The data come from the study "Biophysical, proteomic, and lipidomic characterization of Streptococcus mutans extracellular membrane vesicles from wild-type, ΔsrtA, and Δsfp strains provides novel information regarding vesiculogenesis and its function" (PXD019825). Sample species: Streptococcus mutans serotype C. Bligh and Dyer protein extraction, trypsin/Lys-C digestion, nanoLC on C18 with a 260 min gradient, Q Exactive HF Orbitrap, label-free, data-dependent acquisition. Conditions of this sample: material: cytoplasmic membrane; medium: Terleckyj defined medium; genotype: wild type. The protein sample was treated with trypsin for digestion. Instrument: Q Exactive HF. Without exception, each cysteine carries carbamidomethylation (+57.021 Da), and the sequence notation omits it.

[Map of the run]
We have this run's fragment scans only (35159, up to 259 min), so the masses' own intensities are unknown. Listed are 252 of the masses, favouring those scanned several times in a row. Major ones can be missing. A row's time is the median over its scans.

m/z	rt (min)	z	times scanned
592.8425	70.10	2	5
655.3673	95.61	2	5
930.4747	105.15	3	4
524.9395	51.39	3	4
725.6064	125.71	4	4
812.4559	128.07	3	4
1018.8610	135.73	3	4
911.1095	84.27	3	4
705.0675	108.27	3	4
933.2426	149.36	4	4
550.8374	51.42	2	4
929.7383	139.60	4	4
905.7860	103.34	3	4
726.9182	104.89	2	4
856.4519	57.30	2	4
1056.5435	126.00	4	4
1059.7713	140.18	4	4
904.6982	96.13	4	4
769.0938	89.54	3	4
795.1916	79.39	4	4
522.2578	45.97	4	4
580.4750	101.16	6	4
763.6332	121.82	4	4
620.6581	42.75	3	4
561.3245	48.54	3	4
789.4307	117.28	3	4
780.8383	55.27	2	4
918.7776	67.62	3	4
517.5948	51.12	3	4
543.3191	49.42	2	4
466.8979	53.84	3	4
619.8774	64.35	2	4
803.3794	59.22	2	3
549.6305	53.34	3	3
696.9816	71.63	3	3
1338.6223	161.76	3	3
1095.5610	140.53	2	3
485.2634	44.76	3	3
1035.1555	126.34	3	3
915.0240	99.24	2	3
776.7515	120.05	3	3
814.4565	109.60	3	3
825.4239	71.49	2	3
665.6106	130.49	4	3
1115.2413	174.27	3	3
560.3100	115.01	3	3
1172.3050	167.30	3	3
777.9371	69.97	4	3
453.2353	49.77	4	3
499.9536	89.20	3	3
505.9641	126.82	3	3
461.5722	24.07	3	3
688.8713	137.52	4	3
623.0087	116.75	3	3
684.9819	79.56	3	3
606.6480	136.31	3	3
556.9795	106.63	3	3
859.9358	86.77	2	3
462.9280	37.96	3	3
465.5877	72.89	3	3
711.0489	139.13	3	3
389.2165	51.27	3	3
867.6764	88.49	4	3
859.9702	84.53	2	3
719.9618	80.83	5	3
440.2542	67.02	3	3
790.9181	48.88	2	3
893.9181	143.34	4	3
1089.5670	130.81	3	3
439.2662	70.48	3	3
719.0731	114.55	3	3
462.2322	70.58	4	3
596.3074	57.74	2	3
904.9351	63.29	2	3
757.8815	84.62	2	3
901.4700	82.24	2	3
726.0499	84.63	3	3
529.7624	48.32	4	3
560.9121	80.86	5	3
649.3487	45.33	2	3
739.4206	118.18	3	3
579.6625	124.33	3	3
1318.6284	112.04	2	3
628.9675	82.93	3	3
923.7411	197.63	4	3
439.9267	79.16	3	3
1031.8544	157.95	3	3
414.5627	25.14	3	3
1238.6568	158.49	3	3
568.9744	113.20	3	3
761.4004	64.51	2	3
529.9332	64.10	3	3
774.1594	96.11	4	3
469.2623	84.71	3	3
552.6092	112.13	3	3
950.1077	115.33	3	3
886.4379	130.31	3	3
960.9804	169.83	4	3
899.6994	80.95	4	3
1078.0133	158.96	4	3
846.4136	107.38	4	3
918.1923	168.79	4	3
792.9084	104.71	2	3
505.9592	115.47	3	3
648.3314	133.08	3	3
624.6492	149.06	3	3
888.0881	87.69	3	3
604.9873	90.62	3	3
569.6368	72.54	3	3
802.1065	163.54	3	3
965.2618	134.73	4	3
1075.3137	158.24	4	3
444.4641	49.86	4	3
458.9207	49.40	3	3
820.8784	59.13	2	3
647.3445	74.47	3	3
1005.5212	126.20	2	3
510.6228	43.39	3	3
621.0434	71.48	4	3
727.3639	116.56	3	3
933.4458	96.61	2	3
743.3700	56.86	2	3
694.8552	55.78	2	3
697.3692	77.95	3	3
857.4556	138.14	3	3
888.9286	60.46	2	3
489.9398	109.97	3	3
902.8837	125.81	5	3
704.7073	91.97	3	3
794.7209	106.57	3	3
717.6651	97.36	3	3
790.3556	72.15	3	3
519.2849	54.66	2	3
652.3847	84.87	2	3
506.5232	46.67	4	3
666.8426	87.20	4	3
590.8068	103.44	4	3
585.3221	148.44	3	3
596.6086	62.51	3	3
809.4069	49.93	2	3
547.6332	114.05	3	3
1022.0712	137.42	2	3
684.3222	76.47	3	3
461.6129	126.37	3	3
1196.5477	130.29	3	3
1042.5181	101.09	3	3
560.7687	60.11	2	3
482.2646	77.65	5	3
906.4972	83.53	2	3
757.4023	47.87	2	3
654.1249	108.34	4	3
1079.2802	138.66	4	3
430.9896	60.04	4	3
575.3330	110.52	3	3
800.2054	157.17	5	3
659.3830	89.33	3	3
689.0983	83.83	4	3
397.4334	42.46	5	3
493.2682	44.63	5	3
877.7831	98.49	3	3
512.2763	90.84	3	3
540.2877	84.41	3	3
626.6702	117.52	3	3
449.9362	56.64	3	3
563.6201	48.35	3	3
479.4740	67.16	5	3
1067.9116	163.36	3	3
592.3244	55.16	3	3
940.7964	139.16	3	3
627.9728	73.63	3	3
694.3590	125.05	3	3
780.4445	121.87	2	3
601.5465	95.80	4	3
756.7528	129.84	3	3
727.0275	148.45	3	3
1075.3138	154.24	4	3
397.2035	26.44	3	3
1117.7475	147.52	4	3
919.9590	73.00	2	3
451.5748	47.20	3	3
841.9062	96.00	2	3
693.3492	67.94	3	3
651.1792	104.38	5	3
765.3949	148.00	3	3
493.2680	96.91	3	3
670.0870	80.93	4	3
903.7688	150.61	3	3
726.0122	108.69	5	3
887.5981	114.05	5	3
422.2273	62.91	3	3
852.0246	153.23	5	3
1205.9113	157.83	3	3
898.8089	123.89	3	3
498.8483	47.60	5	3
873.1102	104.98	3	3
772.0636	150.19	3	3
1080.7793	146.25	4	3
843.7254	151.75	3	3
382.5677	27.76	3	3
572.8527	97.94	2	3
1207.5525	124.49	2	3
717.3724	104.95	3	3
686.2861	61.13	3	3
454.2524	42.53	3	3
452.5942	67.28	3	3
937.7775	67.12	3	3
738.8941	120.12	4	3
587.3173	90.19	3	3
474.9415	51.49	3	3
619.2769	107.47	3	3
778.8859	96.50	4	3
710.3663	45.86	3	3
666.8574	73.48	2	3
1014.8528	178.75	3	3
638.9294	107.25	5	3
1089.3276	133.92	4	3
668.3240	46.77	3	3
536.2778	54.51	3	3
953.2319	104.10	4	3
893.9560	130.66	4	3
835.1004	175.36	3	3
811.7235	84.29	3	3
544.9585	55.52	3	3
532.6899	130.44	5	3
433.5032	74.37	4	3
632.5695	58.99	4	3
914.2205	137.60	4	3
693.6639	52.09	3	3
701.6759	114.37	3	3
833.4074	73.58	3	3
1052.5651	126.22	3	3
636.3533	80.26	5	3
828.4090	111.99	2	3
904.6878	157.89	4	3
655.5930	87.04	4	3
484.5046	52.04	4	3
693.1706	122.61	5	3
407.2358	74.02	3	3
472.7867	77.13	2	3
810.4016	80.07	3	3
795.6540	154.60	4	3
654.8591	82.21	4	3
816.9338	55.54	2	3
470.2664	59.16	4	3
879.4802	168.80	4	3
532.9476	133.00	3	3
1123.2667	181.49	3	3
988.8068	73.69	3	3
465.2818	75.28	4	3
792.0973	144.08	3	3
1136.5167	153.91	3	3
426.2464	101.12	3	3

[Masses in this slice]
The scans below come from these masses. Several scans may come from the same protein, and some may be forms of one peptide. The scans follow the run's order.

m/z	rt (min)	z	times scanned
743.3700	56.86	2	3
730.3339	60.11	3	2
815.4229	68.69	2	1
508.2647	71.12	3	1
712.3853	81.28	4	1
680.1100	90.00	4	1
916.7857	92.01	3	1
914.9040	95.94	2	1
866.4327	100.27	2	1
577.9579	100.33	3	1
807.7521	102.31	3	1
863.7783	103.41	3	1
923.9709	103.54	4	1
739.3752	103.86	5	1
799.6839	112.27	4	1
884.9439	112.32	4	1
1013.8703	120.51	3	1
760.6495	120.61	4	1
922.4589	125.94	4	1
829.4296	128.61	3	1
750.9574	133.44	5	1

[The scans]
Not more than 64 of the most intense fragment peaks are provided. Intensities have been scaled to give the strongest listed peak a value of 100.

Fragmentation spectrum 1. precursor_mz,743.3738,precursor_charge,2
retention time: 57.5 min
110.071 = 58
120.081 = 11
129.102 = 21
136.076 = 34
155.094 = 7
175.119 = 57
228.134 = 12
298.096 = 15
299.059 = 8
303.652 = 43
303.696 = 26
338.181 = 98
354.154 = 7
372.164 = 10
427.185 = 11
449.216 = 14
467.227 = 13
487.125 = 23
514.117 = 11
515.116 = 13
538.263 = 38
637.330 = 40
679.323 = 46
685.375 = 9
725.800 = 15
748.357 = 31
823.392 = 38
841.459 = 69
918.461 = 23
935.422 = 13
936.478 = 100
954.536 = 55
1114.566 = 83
Proposed peptide: FSHCLGVYYLAR
Reliability: high
Source protein: HD/PDEase domain-containing protein (SMU_719c, Q8DV05)
Fragment annotation: 110.071 imm H, 120.081 imm F, 136.076 imm Y, 175.119 y(1), 354.154 b(3)-H2O, 372.164 b(3), 685.375 y(5), 841.459 y(7), 954.536 y(8), 1114.566 y(9)

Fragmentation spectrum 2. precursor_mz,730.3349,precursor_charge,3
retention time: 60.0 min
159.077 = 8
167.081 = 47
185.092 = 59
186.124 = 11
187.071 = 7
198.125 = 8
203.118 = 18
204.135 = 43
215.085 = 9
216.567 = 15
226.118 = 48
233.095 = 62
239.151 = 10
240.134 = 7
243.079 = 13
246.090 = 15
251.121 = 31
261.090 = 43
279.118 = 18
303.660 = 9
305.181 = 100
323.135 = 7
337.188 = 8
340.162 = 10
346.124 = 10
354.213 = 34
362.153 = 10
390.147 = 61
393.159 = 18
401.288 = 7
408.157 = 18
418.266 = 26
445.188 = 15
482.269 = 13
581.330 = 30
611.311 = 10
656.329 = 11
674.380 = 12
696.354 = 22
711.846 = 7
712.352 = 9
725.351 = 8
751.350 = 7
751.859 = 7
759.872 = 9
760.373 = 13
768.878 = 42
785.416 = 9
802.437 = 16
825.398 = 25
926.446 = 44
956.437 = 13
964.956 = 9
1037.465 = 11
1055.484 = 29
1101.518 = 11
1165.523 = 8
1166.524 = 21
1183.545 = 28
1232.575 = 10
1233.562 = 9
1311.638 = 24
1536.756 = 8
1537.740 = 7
Proposed peptide: EMFMNPQKQETEDYITGK
Reliability: very high
Source protein: Phosphate import ATP-binding protein PstB 1 (pstB1, Q8DU24)
Fragment annotation: 159.077 internal TG, 186.124 y(2)-H2O, 198.125 internal PQ-CO, 204.135 y(2), 226.118 internal PQ, 233.095 a(2), 243.079 b(2)-H2O, 246.090 internal MN, 251.121 internal MF-CO, 261.090 b(2), 279.118 internal MF, 305.181 y(3), 340.162 internal NPQ, 346.124 internal TED, 354.213 internal PQK, 390.147 b(3)-H2O, 393.159 internal FMN, 408.157 b(3), 418.266 y(4), 482.269 internal PQKQ, 581.330 y(5), 611.311 internal PQKQE, 656.329 y(11)²⁺, 696.354 y(6), 711.846 y(12)-NH3²⁺, 712.352 y(12)-NH3²⁺ 13C, 759.872 y(13)-H2O²⁺, 760.373 y(13)-NH3²⁺, 768.878 y(13)²⁺, 825.398 y(7), 926.446 y(8), 956.437 y(16)-NH3²⁺, 964.956 y(16)²⁺, 1037.465 y(9)-H2O, 1055.484 y(9), 1165.523 y(10)-H2O, 1166.524 y(10)-NH3, 1183.545 y(10), 1311.638 y(11), 1536.756 y(13)

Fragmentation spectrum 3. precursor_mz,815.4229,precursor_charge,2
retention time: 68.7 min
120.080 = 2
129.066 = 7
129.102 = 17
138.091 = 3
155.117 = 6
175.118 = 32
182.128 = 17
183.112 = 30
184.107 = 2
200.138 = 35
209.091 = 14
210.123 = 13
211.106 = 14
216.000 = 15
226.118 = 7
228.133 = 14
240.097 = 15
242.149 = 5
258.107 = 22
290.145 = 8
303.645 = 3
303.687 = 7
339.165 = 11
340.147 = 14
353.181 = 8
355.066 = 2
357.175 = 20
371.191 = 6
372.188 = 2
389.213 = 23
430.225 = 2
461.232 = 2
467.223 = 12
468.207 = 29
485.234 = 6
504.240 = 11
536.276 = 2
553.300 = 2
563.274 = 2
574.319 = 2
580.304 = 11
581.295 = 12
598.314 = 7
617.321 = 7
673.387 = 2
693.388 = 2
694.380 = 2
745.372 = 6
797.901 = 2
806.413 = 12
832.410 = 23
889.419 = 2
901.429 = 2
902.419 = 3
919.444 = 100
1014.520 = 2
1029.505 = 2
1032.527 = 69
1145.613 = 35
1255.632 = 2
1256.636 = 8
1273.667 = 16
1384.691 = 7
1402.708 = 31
Proposed peptide: QVEQLISSQIDVDR
Reliability: very high
Source protein: HD/PDEase domain-containing protein (SMU_719c, Q8DV05)
Fragment annotation: 175.118 y(1), 200.138 a(2), 210.123 b(2)-H2O, 211.106 b(2)-NH3, 228.133 b(2), 240.097 internal EQ-H2O, 242.149 internal QL, 258.107 internal EQ, 290.145 y(2), 339.165 b(3)-H2O, 340.147 b(3)-NH3, 353.181 internal EQL-H2O, 357.175 b(3), 371.191 internal EQL, 372.188 y(3)-NH3, 389.213 y(3), 467.223 b(4)-H2O, 468.207 b(4)-NH3, 485.234 b(4), 504.240 y(4), 580.304 b(5)-H2O, 581.295 b(5)-NH3, 598.314 b(5), 617.321 y(5), 693.388 b(6)-H2O, 694.380 b(6)-NH3, 745.372 y(6), 806.413 parent-H2O²⁺, 832.410 y(7), 901.429 y(8)-H2O, 902.419 y(8)-NH3, 919.444 y(8), 1014.520 y(9)-H2O, 1032.527 y(9), 1145.613 y(10), 1256.636 y(11)-NH3, 1273.667 y(11), 1384.691 y(12)-H2O, 1402.708 y(12)

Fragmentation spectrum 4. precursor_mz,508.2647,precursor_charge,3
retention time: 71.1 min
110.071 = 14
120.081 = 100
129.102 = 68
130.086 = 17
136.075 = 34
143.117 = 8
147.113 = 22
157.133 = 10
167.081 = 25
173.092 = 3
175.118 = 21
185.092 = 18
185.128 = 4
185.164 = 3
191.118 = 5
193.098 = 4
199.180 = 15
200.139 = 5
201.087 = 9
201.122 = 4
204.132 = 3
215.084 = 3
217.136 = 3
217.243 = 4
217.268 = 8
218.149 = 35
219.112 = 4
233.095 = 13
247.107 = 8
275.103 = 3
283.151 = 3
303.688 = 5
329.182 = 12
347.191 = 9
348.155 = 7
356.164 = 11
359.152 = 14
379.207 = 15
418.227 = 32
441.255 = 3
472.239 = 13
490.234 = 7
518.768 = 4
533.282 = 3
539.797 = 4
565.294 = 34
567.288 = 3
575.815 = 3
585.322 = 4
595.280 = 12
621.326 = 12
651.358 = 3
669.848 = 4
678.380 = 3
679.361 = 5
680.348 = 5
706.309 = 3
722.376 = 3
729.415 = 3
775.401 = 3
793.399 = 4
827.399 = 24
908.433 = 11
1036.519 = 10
Proposed peptide: EMLIKDDLFAEAK
Reliability: very high
Source protein: a variant or close relative of HD/PDEase domain-containing protein (SMU_719c, Q8DV05)
Fragment annotation: 120.081 imm F, 129.102 y(1)-H2O, 130.086 y(1)-NH3, 147.113 y(1), 173.092 internal AE-CO, 191.118 internal FA-CO, 200.139 y(2)-H2O, 201.087 internal AE, 201.122 y(2)-NH3, 218.149 y(2), 219.112 internal FA, 233.095 a(2), 283.151 y(5)²⁺, 329.182 y(3)-H2O, 347.191 y(3), 348.155 internal FAE, 356.164 b(3)-H2O, 359.152 internal KDD, 418.227 y(4), 472.239 internal IKDD, 518.768 y(9)²⁺, 565.294 y(5), 678.380 y(6), 775.401 y(7)-H2O, 793.399 y(7), 827.399 b(7)-H2O, 908.433 y(8), 1036.519 y(9)

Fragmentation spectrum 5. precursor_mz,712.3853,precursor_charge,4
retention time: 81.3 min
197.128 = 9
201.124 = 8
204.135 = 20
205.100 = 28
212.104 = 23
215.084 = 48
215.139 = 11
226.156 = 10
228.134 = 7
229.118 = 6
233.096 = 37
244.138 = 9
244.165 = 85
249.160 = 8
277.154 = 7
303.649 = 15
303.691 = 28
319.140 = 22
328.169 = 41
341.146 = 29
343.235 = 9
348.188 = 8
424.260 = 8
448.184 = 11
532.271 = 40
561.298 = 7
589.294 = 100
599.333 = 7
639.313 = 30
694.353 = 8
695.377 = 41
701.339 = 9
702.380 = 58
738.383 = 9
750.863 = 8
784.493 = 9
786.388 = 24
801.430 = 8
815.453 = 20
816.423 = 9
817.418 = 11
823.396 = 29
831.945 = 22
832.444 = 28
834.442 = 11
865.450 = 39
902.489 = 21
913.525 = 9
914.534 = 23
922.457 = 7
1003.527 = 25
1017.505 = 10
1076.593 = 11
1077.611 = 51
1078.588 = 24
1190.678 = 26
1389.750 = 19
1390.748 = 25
Proposed peptide: KKALHSVSIDFYPNEITSLIGPSGSGK via the M+1 peak
Reliability: high
Source protein: Phosphate import ATP-binding protein PstB 1 (pstB1, Q8DU24)
Fragment annotation: 204.135 y(2), 341.146 internal PNE, 348.188 y(4), 532.271 y(6), 589.294 y(7), 695.377 b(12)²⁺, 702.380 y(8), 815.453 y(9), 865.450 b(15)²⁺, 902.489 y(10), 1003.527 y(11), 1389.750 b(12), 1390.748 b(12) 13C

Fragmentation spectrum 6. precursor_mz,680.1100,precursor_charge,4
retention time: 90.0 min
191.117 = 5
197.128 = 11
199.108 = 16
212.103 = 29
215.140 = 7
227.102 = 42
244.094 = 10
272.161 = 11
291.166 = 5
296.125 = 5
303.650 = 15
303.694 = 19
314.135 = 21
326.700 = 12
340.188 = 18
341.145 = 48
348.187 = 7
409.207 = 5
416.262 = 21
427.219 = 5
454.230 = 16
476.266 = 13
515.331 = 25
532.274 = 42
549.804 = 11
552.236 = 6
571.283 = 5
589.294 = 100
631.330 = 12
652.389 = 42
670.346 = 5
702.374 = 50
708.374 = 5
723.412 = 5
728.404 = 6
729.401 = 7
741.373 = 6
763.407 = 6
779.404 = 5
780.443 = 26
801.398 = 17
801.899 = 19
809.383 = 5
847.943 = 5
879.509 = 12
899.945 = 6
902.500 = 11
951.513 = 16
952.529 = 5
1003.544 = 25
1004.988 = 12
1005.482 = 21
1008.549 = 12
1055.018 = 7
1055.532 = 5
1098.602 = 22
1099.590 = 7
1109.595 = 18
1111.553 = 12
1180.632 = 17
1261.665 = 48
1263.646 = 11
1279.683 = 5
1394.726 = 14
Proposed peptide: KALHSVSIDFYPNEITSLIGPSGSGK
Reliability: high
Source protein: Phosphate import ATP-binding protein PstB 1 (pstB1, Q8DU24)
Fragment annotation: 197.128 internal IT-H2O, 212.103 internal PN, 215.140 internal IT, 244.094 internal NE, 291.166 y(3), 341.145 internal PNE, 348.187 y(4), 454.230 internal PNEI, 476.266 b(9)²⁺, 532.274 y(6), 549.804 b(10)²⁺, 571.283 y(7)-H2O, 589.294 y(7), 631.330 b(11)²⁺, 702.374 y(8), 723.412 b(7), 729.401 b(20)³⁺, 801.398 b(14)²⁺, 801.899 y(16)-NH3²⁺, 899.945 b(16)-NH3²⁺, 902.500 y(10), 951.513 b(9), 1003.544 y(11), 1098.602 b(10), 1099.590 y(12)-NH3, 1261.665 b(11)

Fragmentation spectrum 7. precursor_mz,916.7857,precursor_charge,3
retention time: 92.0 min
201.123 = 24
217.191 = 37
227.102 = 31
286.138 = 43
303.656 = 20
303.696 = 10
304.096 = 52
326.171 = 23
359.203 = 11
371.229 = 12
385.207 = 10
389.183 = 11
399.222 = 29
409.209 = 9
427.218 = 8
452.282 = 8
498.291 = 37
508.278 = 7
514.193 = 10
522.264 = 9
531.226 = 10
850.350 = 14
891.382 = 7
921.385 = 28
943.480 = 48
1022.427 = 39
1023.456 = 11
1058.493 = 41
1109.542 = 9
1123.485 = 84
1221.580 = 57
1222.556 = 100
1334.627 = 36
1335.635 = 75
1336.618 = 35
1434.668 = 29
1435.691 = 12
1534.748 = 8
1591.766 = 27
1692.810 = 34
Proposed peptide: MGDLNPEVTVTGSIIYN[+0.9840]GHNIYSPR
Reliability: high
Source protein: a variant or close relative of Phosphate import ATP-binding protein PstB 1 (pstB1, Q8DU24)
Fragment annotation: 286.138 internal GDL, 304.096 b(3), 326.171 internal PEV, 359.203 y(3), 371.229 internal GSII, 427.218 internal PEVT, 514.193 b(5)-NH3, 522.264 y(4), 531.226 b(5), 943.480 y(8), 1058.493 y(9), 1109.542 y(20)²⁺, 1221.580 y(10), 1334.627 y(11), 1534.748 y(13), 1591.766 y(14), 1692.810 y(15)

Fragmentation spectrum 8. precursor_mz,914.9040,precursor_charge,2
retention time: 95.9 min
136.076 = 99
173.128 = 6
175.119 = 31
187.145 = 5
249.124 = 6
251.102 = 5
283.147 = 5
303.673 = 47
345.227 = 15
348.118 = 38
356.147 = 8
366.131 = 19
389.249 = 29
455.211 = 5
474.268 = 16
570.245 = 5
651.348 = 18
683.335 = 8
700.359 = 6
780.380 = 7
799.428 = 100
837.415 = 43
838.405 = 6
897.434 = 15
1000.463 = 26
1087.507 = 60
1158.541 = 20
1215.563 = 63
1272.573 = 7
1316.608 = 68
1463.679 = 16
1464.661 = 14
Proposed peptide: DSYFTGASYGEFDLTR
Reliability: very high
Source protein: HD/PDEase domain-containing protein (SMU_719c, Q8DV05)
Fragment annotation: 136.076 imm Y, 175.119 y(1), 249.124 internal FT, 251.102 internal SY, 348.118 b(3)-H2O, 366.131 b(3), 389.249 y(3), 651.348 y(5), 780.380 y(6), 837.415 y(7), 1000.463 y(8), 1087.507 y(9), 1158.541 y(10), 1215.563 y(11), 1316.608 y(12), 1463.679 y(13)

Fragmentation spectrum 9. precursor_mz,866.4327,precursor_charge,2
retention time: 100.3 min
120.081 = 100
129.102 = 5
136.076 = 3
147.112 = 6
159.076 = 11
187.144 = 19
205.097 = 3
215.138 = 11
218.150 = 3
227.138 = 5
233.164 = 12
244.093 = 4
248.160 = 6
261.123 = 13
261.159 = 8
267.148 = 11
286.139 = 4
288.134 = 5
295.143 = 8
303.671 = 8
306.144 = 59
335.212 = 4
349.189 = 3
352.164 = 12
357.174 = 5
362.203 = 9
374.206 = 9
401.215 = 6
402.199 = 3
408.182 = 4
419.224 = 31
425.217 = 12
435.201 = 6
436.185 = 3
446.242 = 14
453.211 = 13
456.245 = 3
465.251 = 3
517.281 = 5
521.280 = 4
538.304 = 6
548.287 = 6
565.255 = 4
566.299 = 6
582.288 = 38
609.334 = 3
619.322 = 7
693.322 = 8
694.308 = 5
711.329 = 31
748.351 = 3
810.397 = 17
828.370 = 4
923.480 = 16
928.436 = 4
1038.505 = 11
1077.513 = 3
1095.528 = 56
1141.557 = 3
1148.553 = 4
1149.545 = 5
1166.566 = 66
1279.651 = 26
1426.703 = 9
Proposed peptide: TGFFLAGDLVEYGNTK
Reliability: very high
Source protein: Phosphate import ATP-binding protein PstB 1 (pstB1, Q8DU24)
Fragment annotation: 120.081 imm F, 129.102 y(1)-H2O, 136.076 imm Y, 147.112 y(1), 159.076 b(2), 205.097 internal GF, 233.164 internal FL-CO, 244.093 internal AGD, 248.160 y(2), 261.159 internal FL, 267.148 internal FF-CO, 286.139 internal GDL, 288.134 b(3)-H2O, 295.143 internal FF, 306.144 b(3), 352.164 internal GFF, 357.174 internal LAGD, 362.203 y(3), 401.215 y(4)-H2O, 402.199 y(4)-NH3, 419.224 y(4), 425.217 a(4), 435.201 b(4)-H2O, 436.185 internal YGNT, 453.211 b(4), 465.251 internal GFFL, 538.304 a(5), 548.287 b(5)-H2O, 565.255 y(5)-NH3, 566.299 b(5), 582.288 y(5), 619.322 b(6)-H2O, 693.322 y(6)-H2O, 694.308 y(6)-NH3, 711.329 y(6), 810.397 y(7), 923.480 y(8), 1038.505 y(9), 1077.513 y(10)-H2O, 1095.528 y(10), 1148.553 y(11)-H2O, 1149.545 y(11)-NH3, 1166.566 y(11), 1279.651 y(12)

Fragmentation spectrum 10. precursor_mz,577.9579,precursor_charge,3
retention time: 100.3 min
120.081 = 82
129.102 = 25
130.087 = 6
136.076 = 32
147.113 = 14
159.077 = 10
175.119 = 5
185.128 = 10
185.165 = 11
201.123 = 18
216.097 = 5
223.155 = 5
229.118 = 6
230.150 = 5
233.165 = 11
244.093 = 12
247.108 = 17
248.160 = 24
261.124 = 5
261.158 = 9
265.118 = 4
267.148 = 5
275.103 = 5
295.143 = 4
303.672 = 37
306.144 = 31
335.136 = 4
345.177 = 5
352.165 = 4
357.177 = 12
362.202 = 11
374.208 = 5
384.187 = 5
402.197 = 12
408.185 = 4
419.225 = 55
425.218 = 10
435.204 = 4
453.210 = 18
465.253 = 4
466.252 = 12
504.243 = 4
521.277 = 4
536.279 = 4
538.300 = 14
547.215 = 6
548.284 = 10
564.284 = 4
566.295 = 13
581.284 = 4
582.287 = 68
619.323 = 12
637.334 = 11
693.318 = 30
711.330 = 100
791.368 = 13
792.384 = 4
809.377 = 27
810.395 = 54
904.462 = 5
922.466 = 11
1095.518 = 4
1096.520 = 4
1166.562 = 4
The same neutral mass as scan 9, at another charge and at about the same time. Recurring here: that scan's y(2), y(3), y(4), y(5), y(6), y(7), y(10) and y(11).
Proposed peptide: TGFFLAGDLVEYGNTK
Reliability: very high
Source protein: Phosphate import ATP-binding protein PstB 1 (pstB1, Q8DU24)
Fragment annotation: 120.081 imm F, 129.102 y(1)-H2O, 130.087 y(1)-NH3, 136.076 imm Y, 147.113 y(1), 159.077 b(2), 185.128 internal LA, 201.123 internal DL-CO, 216.097 internal NT, 229.118 internal DL, 230.150 y(2)-H2O, 233.165 internal FL-CO, 244.093 internal AGD, 248.160 y(2), 261.158 internal FL, 267.148 internal FF-CO, 295.143 internal FF, 306.144 b(3), 335.136 internal YGN, 345.177 y(3)-NH3, 352.165 internal GFF, 357.177 internal LAGD, 362.202 y(3), 402.197 y(4)-NH3, 419.225 y(4), 425.218 a(4), 435.204 b(4)-H2O, 453.210 b(4), 538.300 a(5), 548.284 b(5)-H2O, 564.284 y(5)-H2O, 566.295 b(5), 582.287 y(5), 619.323 b(6)-H2O, 637.334 b(6), 693.318 y(6)-H2O, 711.330 y(6), 791.368 b(8)-H2O, 792.384 y(7)-H2O, 809.377 b(8), 810.395 y(7), 904.462 b(9)-H2O, 922.466 b(9), 1095.518 y(10), 1096.520 y(10) 13C, 1166.562 y(11)

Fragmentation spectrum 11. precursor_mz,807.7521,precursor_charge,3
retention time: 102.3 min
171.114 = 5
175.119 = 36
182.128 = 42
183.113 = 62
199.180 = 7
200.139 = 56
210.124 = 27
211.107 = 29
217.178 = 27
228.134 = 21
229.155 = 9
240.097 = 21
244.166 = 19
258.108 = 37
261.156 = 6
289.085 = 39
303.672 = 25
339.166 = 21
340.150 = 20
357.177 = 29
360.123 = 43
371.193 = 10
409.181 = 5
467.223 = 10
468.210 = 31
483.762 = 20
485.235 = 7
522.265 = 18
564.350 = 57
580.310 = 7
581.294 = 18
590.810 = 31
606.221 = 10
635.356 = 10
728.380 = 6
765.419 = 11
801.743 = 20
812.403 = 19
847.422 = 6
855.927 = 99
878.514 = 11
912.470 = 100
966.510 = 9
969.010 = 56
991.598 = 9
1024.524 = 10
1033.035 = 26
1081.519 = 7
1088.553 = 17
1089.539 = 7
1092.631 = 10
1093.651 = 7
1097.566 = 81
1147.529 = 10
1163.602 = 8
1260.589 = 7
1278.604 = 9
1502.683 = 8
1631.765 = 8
Against scan 3, this peptide measures about 791.40 Da heavier. The peaks in common include that scan's b(2), b(3), b(4) and y(1).
Proposed peptide: QVEQLISSQIDVDRMDYLLR
Reliability: very high
Source protein: HD/PDEase domain-containing protein (SMU_719c, Q8DV05)
Fragment annotation: 175.119 y(1), 200.139 a(2), 210.124 b(2)-H2O, 211.107 b(2)-NH3, 228.134 b(2), 240.097 internal EQ-H2O, 258.108 internal EQ, 339.166 b(3)-H2O, 340.150 b(3)-NH3, 357.177 b(3), 371.193 internal EQL, 467.223 b(4)-H2O, 468.210 b(4)-NH3, 483.762 y(7)²⁺, 485.235 b(4), 564.350 y(4), 580.310 b(5)-H2O, 581.294 b(5)-NH3, 590.810 y(9)²⁺, 801.743 parent-H2O³⁺, 847.422 y(14)-NH3²⁺, 855.927 y(14)²⁺, 912.470 y(15)²⁺, 966.510 y(7), 969.010 y(16)²⁺, 1024.524 y(17)-NH3²⁺, 1033.035 y(17)²⁺, 1088.553 y(18)-H2O²⁺, 1097.566 y(18)²⁺, 1278.604 y(10)-NH3

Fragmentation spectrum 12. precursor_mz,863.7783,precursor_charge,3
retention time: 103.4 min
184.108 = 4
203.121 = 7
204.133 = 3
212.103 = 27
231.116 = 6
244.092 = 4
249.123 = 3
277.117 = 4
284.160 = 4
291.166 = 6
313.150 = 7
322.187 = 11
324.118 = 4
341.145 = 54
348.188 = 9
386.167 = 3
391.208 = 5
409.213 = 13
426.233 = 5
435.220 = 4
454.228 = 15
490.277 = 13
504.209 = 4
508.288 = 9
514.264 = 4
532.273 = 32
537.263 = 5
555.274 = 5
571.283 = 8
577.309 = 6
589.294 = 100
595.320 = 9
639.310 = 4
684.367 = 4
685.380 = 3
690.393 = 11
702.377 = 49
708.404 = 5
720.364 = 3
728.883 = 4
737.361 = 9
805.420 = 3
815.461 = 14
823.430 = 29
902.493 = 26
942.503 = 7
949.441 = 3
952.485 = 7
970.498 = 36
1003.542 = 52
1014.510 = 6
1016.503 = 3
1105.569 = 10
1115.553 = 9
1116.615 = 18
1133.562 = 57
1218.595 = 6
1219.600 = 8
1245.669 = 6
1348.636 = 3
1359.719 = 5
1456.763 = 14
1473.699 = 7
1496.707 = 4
Compared with scan 6, the neutral mass is about 128.10 Da lighter. Shared peaks include that scan's y(3), y(4), y(6), y(7), y(8), y(10) and y(11). Shifted by that mass: that scan's b(7) to 595.320 (b(6) here), b(9) to 823.430 (b(8) here), b(10) to 970.498 (b(9) here), b(11) to 1133.562 (b(10) here).
Proposed peptide: ALHSVSIDFYPNEITSLIGPSGSGK
Reliability: very high
Source protein: Phosphate import ATP-binding protein PstB 1 (pstB1, Q8DU24)
Fragment annotation: 184.108 internal PN-CO, 204.133 y(2), 212.103 internal PN, 244.092 internal NE, 291.166 y(3), 322.187 b(3), 341.145 internal PNE, 348.188 y(4), 386.167 internal PSGSG, 391.208 b(4)-H2O, 435.220 y(5), 454.228 internal PNEI, 490.277 b(5)-H2O, 504.209 internal YPNE, 508.288 b(5), 514.264 y(6)-H2O, 532.273 y(6), 555.274 internal PNEIT, 571.283 y(7)-H2O, 577.309 b(6)-H2O, 589.294 y(7), 595.320 b(6), 684.367 y(8)-H2O, 690.393 b(7)-H2O, 702.377 y(8), 708.404 b(7), 728.883 y(15)²⁺, 805.420 b(8)-H2O, 815.461 y(9), 823.430 b(8), 902.493 y(10), 942.503 a(9), 952.485 b(9)-H2O, 970.498 b(9), 1003.542 y(11), 1105.569 a(10), 1115.553 b(10)-H2O, 1133.562 b(10), 1245.669 y(13), 1359.719 y(14), 1456.763 y(15), 1473.699 b(13)

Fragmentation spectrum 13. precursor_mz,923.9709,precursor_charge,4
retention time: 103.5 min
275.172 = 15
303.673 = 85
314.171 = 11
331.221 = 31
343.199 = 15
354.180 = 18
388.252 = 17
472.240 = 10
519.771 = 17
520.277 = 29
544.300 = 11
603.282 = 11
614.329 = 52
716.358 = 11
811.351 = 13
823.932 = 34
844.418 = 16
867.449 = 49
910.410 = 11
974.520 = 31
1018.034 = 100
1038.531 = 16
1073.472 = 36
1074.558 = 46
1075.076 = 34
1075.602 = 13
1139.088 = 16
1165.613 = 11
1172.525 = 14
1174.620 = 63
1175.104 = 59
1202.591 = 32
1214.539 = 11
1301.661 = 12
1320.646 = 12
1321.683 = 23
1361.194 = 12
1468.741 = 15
Proposed peptide: TQIEMLQEDGSIAELSTLSPLVHTLSGTTHGDRR
Reliability: high
Source protein: HD/PDEase domain-containing protein (SMU_719c, Q8DV05)
Fragment annotation: 314.171 internal IAE, 331.221 y(2), 343.199 b(3), 472.240 b(4), 603.282 b(5), 716.358 b(6), 823.932 y(15)²⁺, 844.418 b(7), 867.449 y(16)²⁺, 974.520 y(18)²⁺, 1018.034 y(19)²⁺, 1074.558 y(20)²⁺, 1139.088 y(21)²⁺, 1165.613 y(22)-H2O²⁺, 1174.620 y(22)²⁺, 1214.539 b(11)-H2O, 1320.646 y(12)-NH3
Likely also present: HISYLPQQAYVFSGSIM[+15.9949]DNLVLGAK, charge 3, m/z 923.14; its peaks: 275.172 y(3), 388.252 y(4), 614.329 b(5), 1038.531 b(9)

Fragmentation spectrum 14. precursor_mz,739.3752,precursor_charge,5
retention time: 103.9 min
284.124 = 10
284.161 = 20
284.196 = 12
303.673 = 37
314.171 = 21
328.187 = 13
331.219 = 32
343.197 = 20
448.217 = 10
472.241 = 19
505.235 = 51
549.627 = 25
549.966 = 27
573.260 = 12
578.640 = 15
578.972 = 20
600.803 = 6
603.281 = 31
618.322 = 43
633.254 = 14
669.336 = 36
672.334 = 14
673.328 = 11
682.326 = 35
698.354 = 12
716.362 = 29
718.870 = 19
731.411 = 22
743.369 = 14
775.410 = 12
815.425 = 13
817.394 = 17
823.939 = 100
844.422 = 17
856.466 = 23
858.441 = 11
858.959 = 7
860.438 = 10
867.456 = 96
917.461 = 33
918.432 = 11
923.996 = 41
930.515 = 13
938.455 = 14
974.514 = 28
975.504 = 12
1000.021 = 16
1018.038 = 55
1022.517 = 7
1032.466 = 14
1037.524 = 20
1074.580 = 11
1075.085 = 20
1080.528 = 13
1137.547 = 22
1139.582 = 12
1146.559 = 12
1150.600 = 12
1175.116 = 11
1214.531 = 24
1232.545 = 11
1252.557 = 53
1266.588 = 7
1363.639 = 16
The same neutral mass as scan 13, in a different charge state and at about the same time. Shared peaks include that scan's b(6), b(7), y(2), y(15)²⁺, y(16)²⁺, y(18)²⁺, y(19)²⁺ and y(20)²⁺.
Proposed peptide: TQIEMLQEDGSIAELSTLSPLVHTLSGTTHGDRR
Reliability: very high
Source protein: HD/PDEase domain-containing protein (SMU_719c, Q8DV05)
Fragment annotation: 314.171 internal IAE, 331.219 y(2), 343.197 b(3), 472.241 b(4), 549.627 y(15)³⁺, 549.966 y(15)³⁺ 13C, 578.640 y(16)³⁺, 578.972 y(16)³⁺ 13C, 600.803 y(11)²⁺, 603.281 b(5), 669.336 y(12)²⁺, 698.354 b(6)-H2O, 716.362 b(6), 718.870 y(13)²⁺, 775.410 y(14)²⁺, 815.425 y(15)-NH3²⁺, 823.939 y(15)²⁺, 844.422 b(7), 858.441 y(16)-H2O²⁺, 867.456 y(16)²⁺, 923.996 y(17)²⁺, 974.514 y(18)²⁺, 1018.038 y(19)²⁺, 1074.580 y(20)²⁺, 1075.085 y(20)²⁺ 13C, 1214.531 b(11)-H2O, 1232.545 b(11)
Likely also present: VLCADLLAPEGYGEIIGGSER, charge 3, m/z 740.37; its peaks: 448.217 y(4), 505.235 y(5), 618.322 y(6), 672.334 b(6), 1080.528 y(10), 1137.547 y(11), 1139.582 b(11), 1266.588 y(12), 1363.639 y(13)

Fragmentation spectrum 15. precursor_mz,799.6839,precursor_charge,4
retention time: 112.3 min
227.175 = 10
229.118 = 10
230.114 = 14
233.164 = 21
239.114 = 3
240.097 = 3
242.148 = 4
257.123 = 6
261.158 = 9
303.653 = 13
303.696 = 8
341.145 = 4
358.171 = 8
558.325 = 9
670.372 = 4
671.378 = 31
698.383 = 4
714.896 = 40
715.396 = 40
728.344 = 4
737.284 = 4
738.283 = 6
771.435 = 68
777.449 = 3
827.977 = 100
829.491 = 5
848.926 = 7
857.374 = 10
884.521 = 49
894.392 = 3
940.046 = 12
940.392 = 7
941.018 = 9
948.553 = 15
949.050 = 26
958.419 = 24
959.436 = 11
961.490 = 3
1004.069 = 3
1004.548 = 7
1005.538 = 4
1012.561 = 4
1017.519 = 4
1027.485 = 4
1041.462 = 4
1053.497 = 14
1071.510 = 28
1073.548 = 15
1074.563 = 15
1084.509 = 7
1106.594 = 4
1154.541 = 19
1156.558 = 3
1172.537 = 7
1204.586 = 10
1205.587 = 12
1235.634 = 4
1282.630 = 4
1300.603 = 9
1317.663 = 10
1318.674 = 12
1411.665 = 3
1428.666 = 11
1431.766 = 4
Proposed peptide: LFDTNHETITQQIILSPETEINTILRR
Reliability: very high
Source protein: HD/PDEase domain-containing protein (SMU_719c, Q8DV05)
Fragment annotation: 227.175 internal II, 230.114 internal TQ, 233.164 a(2), 242.148 internal QI, 257.123 internal QQ, 261.158 b(2), 358.171 b(3)-H2O, 558.325 y(9)²⁺, 671.378 y(11)²⁺, 714.896 y(12)²⁺, 715.396 y(12)²⁺ 13C, 728.344 b(6), 771.435 y(13)²⁺, 827.977 y(14)²⁺, 857.374 b(7), 884.521 y(15)²⁺, 940.046 y(16)-NH3²⁺, 948.553 y(16)²⁺, 949.050 y(16)²⁺ 13C, 958.419 b(8), 1004.069 y(17)-NH3²⁺, 1012.561 y(17)²⁺, 1053.497 b(9)-H2O, 1071.510 b(9), 1154.541 b(10)-H2O, 1172.537 b(10), 1282.630 b(11)-H2O, 1300.603 b(11), 1411.665 b(12)-NH3, 1428.666 b(12)

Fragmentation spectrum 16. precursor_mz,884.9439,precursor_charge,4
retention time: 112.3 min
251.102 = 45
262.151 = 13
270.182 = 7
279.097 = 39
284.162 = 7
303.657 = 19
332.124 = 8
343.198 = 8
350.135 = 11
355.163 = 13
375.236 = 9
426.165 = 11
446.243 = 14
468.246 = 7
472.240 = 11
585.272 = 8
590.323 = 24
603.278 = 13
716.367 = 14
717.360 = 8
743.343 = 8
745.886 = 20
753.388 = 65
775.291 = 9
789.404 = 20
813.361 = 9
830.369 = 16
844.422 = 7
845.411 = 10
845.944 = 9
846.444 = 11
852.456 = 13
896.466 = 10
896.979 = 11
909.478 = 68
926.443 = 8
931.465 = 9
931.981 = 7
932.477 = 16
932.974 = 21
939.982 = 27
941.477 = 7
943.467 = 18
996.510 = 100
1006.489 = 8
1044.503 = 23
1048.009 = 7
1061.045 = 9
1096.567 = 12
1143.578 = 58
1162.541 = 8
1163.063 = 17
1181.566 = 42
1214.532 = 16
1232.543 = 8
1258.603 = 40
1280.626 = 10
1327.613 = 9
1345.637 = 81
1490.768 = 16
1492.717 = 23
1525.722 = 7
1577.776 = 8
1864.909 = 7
Relative to scan 14, the neutral mass is about 156.09 Da lighter. The peaks in common include that scan's b(3), b(4), b(5), b(6), b(7) and b(11). Shifted by that mass, divided by the ion's charge: that scan's y(15)²⁺ to 745.886 (y(14)²⁺ here), y(16)²⁺ to 789.404 (y(15)²⁺ here), y(17)²⁺ to 845.944 (y(16)²⁺ here), y(18)²⁺ to 896.466 (y(17)²⁺ here), y(19)²⁺ to 939.982 (y(18)²⁺ here).
Proposed peptide: TQIEMLQEDGSIAELSTLSPLVHTLSGTTHGDR
Reliability: very high
Source protein: HD/PDEase domain-containing protein (SMU_719c, Q8DV05)
Fragment annotation: 343.198 b(3), 472.240 b(4), 585.272 y(5), 603.278 b(5), 716.367 b(6), 743.343 y(7), 745.886 y(14)²⁺, 789.404 y(15)²⁺, 830.369 y(8), 844.422 b(7), 845.944 y(16)²⁺, 846.444 y(16)²⁺ 13C, 896.466 y(17)²⁺, 926.443 y(9)-NH3, 931.465 y(18)-NH3²⁺, 939.982 y(18)²⁺, 943.467 y(9), 1044.503 y(10), 1061.045 y(20)²⁺, 1096.567 y(21)²⁺, 1181.566 y(11), 1214.532 b(11)-H2O, 1232.543 b(11), 1280.626 y(12), 1327.613 b(12)-H2O, 1345.637 b(12), 1490.768 y(14), 1577.776 y(15)

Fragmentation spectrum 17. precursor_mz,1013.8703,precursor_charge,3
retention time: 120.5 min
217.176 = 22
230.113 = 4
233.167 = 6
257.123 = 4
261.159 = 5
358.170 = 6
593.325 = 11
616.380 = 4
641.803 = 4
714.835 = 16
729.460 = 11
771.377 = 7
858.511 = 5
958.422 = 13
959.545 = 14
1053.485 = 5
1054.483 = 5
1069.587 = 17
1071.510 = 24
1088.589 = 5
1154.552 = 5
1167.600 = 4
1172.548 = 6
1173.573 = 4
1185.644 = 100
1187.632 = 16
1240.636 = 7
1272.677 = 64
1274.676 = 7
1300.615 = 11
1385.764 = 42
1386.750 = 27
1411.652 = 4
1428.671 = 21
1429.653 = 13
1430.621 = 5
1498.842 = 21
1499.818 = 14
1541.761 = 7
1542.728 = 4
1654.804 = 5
Compared with scan 15, this peptide measures about 156.12 Da lighter. The peaks in common include that scan's b(2), b(8), b(9), b(10), b(11) and b(12). Shifted by that mass, divided by the ion's charge: that scan's y(11)²⁺ to 593.325 (y(10)²⁺ here).
Proposed peptide: LFDTNHETITQQIILSPETEINTILR
Reliability: very high
Source protein: HD/PDEase domain-containing protein (SMU_719c, Q8DV05)
Fragment annotation: 230.113 internal TQ, 233.167 a(2), 257.123 internal QQ, 261.159 b(2), 358.170 b(3)-H2O, 593.325 y(10)²⁺, 616.380 y(5), 641.803 b(11)-H2O²⁺, 714.835 b(12)²⁺, 729.460 y(6), 771.377 b(13)²⁺, 858.511 y(7), 958.422 b(8), 959.545 y(8), 1053.485 b(9)-H2O, 1054.483 b(9)-NH3, 1071.510 b(9), 1088.589 y(9), 1154.552 b(10)-H2O, 1172.548 b(10), 1185.644 y(10), 1272.677 y(11), 1300.615 b(11), 1385.764 y(12), 1411.652 b(12)-NH3, 1428.671 b(12), 1498.842 y(13), 1541.761 b(13)

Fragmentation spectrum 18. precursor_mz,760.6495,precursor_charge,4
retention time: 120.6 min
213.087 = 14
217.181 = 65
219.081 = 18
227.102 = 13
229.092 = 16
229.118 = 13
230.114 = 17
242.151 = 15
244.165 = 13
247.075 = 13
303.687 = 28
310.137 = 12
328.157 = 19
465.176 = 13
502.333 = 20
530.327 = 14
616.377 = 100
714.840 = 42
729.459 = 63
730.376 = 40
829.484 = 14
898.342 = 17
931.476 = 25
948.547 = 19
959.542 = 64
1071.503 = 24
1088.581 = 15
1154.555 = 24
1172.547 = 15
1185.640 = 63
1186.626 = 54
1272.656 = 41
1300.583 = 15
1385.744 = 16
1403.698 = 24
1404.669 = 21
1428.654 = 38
Same neutral mass as scan 17, at another charge and at about the same time. Shared peaks include scan 17's b(12)²⁺, y(5), y(6), y(8), y(9), y(10), y(11) and y(12).
Proposed peptide: LFDTNHETITQQIILSPETEINTILR
Reliability: high
Source protein: HD/PDEase domain-containing protein (SMU_719c, Q8DV05)
Fragment annotation: 227.102 internal PE, 502.333 y(4), 616.377 y(5), 714.840 b(12)²⁺, 729.459 y(6), 959.542 y(8), 1071.503 b(9), 1088.581 y(9), 1154.555 b(10)-H2O, 1172.547 b(10), 1185.640 y(10), 1272.656 y(11), 1300.583 b(11), 1385.744 y(12), 1428.654 b(12)

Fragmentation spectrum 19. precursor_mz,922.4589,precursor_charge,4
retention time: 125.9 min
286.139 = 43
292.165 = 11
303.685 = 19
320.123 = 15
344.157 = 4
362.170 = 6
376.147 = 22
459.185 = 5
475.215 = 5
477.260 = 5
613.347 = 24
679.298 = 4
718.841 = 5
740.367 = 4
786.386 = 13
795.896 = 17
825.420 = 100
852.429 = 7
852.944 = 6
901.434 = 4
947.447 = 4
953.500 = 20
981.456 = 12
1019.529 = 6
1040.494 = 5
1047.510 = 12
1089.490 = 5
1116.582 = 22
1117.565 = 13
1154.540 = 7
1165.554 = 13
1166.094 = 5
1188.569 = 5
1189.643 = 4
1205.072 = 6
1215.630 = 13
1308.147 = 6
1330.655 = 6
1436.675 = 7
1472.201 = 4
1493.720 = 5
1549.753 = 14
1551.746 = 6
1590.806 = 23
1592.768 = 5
Proposed peptide: DLGFDPTYYTALHLNFDLPYDVYKPDVQNPR
Reliability: high
Source protein: HD/PDEase domain-containing protein (SMU_719c, Q8DV05)
Fragment annotation: 286.139 b(3), 292.165 internal YK, 320.123 internal GFD, 344.157 internal PTY-H2O, 362.170 internal PTY, 376.147 internal PYD, 475.215 internal PYDV, 477.260 y(8)²⁺, 613.347 y(5), 795.896 y(13)²⁺, 825.420 y(7), 852.429 y(14)²⁺, 901.434 y(15)-NH3²⁺, 953.500 y(8), 1040.494 y(17)²⁺, 1116.582 y(9), 1165.554 y(19)²⁺, 1215.630 y(10), 1308.147 y(22)²⁺, 1330.655 y(11), 1493.720 y(12), 1590.806 y(13)

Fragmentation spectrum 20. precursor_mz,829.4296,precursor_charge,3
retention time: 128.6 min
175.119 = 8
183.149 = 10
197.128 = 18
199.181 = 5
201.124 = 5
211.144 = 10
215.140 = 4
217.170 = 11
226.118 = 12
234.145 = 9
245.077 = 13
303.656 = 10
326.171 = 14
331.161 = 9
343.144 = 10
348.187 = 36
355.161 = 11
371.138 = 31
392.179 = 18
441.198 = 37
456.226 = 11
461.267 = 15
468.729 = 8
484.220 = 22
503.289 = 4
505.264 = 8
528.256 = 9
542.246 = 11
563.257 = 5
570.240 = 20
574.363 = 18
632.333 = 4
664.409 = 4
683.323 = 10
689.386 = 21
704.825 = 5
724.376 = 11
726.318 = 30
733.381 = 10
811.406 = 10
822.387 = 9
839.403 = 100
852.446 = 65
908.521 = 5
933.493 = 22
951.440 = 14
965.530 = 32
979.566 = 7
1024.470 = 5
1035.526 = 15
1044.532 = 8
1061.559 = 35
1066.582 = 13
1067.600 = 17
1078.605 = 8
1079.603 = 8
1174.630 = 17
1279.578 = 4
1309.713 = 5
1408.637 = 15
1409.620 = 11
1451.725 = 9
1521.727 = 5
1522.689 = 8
Proposed peptide: DPVHNYIPVEDELIYDLINSK
Reliability: high
Source protein: HD/PDEase domain-containing protein (SMU_719c, Q8DV05)
Fragment annotation: 183.149 internal IP-CO, 197.128 internal PV, 211.144 internal IP, 234.145 y(2), 245.077 internal ED, 326.171 internal PVE, 331.161 y(3)-NH3, 348.187 y(3), 392.179 internal IYD, 441.198 internal PVED, 461.267 y(4), 468.729 b(8)²⁺, 505.264 internal LIYD, 528.256 internal HNYI, 563.257 b(5), 570.240 internal PVEDE, 574.363 y(5), 683.323 internal PVEDEL, 689.386 y(6), 704.825 b(12)²⁺, 724.376 internal PVHNYI, 726.318 b(6), 811.406 a(7), 822.387 b(7)-NH3, 839.403 b(7), 852.446 y(7), 965.530 y(8), 1035.526 b(9), 1078.605 y(9), 1079.603 y(9) 13C, 1279.578 b(11), 1408.637 b(12), 1451.725 y(12), 1521.727 b(13)

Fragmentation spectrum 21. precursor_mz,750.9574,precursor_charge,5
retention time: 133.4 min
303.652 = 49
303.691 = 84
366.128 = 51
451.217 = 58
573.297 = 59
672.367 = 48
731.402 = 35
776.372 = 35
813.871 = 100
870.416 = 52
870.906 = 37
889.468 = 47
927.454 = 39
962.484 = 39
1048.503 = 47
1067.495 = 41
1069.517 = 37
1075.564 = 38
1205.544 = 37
Proposed peptide: YSDIWNSNESLLTMTAALLHDIGHGAYSHTFER via the M+1 peak
Reliability: very low
Next best: YSDIWNSN[+0.9840]ESLLTMTAALLHDIGHGAYSHTFER [very low]; YSDIWN[+0.9840]SNESLLTMTAALLHDIGHGAYSHTFER [very low]
The 1 Da shift has two readings: isotope or deamidation.
Source protein: HD/PDEase domain-containing protein (SMU_719c, Q8DV05), if the peptide is right
Fragment annotation (first sequence): 366.128 b(3), 776.372 y(6), 813.871 y(14)²⁺, 870.416 y(15)²⁺, 962.484 y(17)²⁺, 1048.503 y(19)²⁺, 1067.495 y(9)

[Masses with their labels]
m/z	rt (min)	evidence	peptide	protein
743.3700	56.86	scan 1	FSHCLGVYYLAR	HD/PDEase domain-containing protein (Q8DV05)
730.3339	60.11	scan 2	EMFMNPQKQETEDYITGK	pstB1
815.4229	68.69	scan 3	QVEQLISSQIDVDR	HD/PDEase domain-containing protein (Q8DV05)
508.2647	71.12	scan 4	EMLIKDDLFAEAK	a variant or close relative of HD/PDEase domain-containing protein (Q8DV05)
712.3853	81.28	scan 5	KKALHSVSIDFYPNEITSLIGPSGSGK via the M+1 peak	pstB1
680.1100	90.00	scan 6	KALHSVSIDFYPNEITSLIGPSGSGK	pstB1
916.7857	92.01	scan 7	MGDLNPEVTVTGSIIYN[+0.9840]GHNIYSPR	a variant or close relative of pstB1
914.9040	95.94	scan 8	DSYFTGASYGEFDLTR	HD/PDEase domain-containing protein (Q8DV05)
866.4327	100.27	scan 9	TGFFLAGDLVEYGNTK	pstB1
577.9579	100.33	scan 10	TGFFLAGDLVEYGNTK	pstB1
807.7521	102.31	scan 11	QVEQLISSQIDVDRMDYLLR	HD/PDEase domain-containing protein (Q8DV05)
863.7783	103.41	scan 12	ALHSVSIDFYPNEITSLIGPSGSGK	pstB1
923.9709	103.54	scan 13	TQIEMLQEDGSIAELSTLSPLVHTLSGTTHGDRR	HD/PDEase domain-containing protein (Q8DV05)
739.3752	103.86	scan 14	TQIEMLQEDGSIAELSTLSPLVHTLSGTTHGDRR	HD/PDEase domain-containing protein (Q8DV05)
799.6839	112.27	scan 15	LFDTNHETITQQIILSPETEINTILRR	HD/PDEase domain-containing protein (Q8DV05)
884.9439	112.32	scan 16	TQIEMLQEDGSIAELSTLSPLVHTLSGTTHGDR	HD/PDEase domain-containing protein (Q8DV05)
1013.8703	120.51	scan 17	LFDTNHETITQQIILSPETEINTILR	HD/PDEase domain-containing protein (Q8DV05)
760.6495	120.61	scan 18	LFDTNHETITQQIILSPETEINTILR	HD/PDEase domain-containing protein (Q8DV05)
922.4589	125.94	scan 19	DLGFDPTYYTALHLNFDLPYDVYKPDVQNPR	HD/PDEase domain-containing protein (Q8DV05)
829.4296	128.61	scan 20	DPVHNYIPVEDELIYDLINSK	HD/PDEase domain-containing protein (Q8DV05)
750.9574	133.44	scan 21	YSDIWNSNESLLTMTAALLHDIGHGAYSHTFER via the M+1 peak (only a guess)	HD/PDEase domain-containing protein (Q8DV05), if the peptide is right

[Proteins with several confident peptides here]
- Scans 1, 3, 4, 8, 11, 13, 14, 15, 16, 17, 18, 19 and 20: 11 peptides of HD/PDEase domain-containing protein (SMU_719c, Q8DV05) or of its close relatives. Scan 21 may belong here too.
- Scans 2, 5, 6, 7, 9, 10 and 12: 6 peptides of Phosphate import ATP-binding protein PstB 1 (pstB1, Q8DU24) or of its close relatives.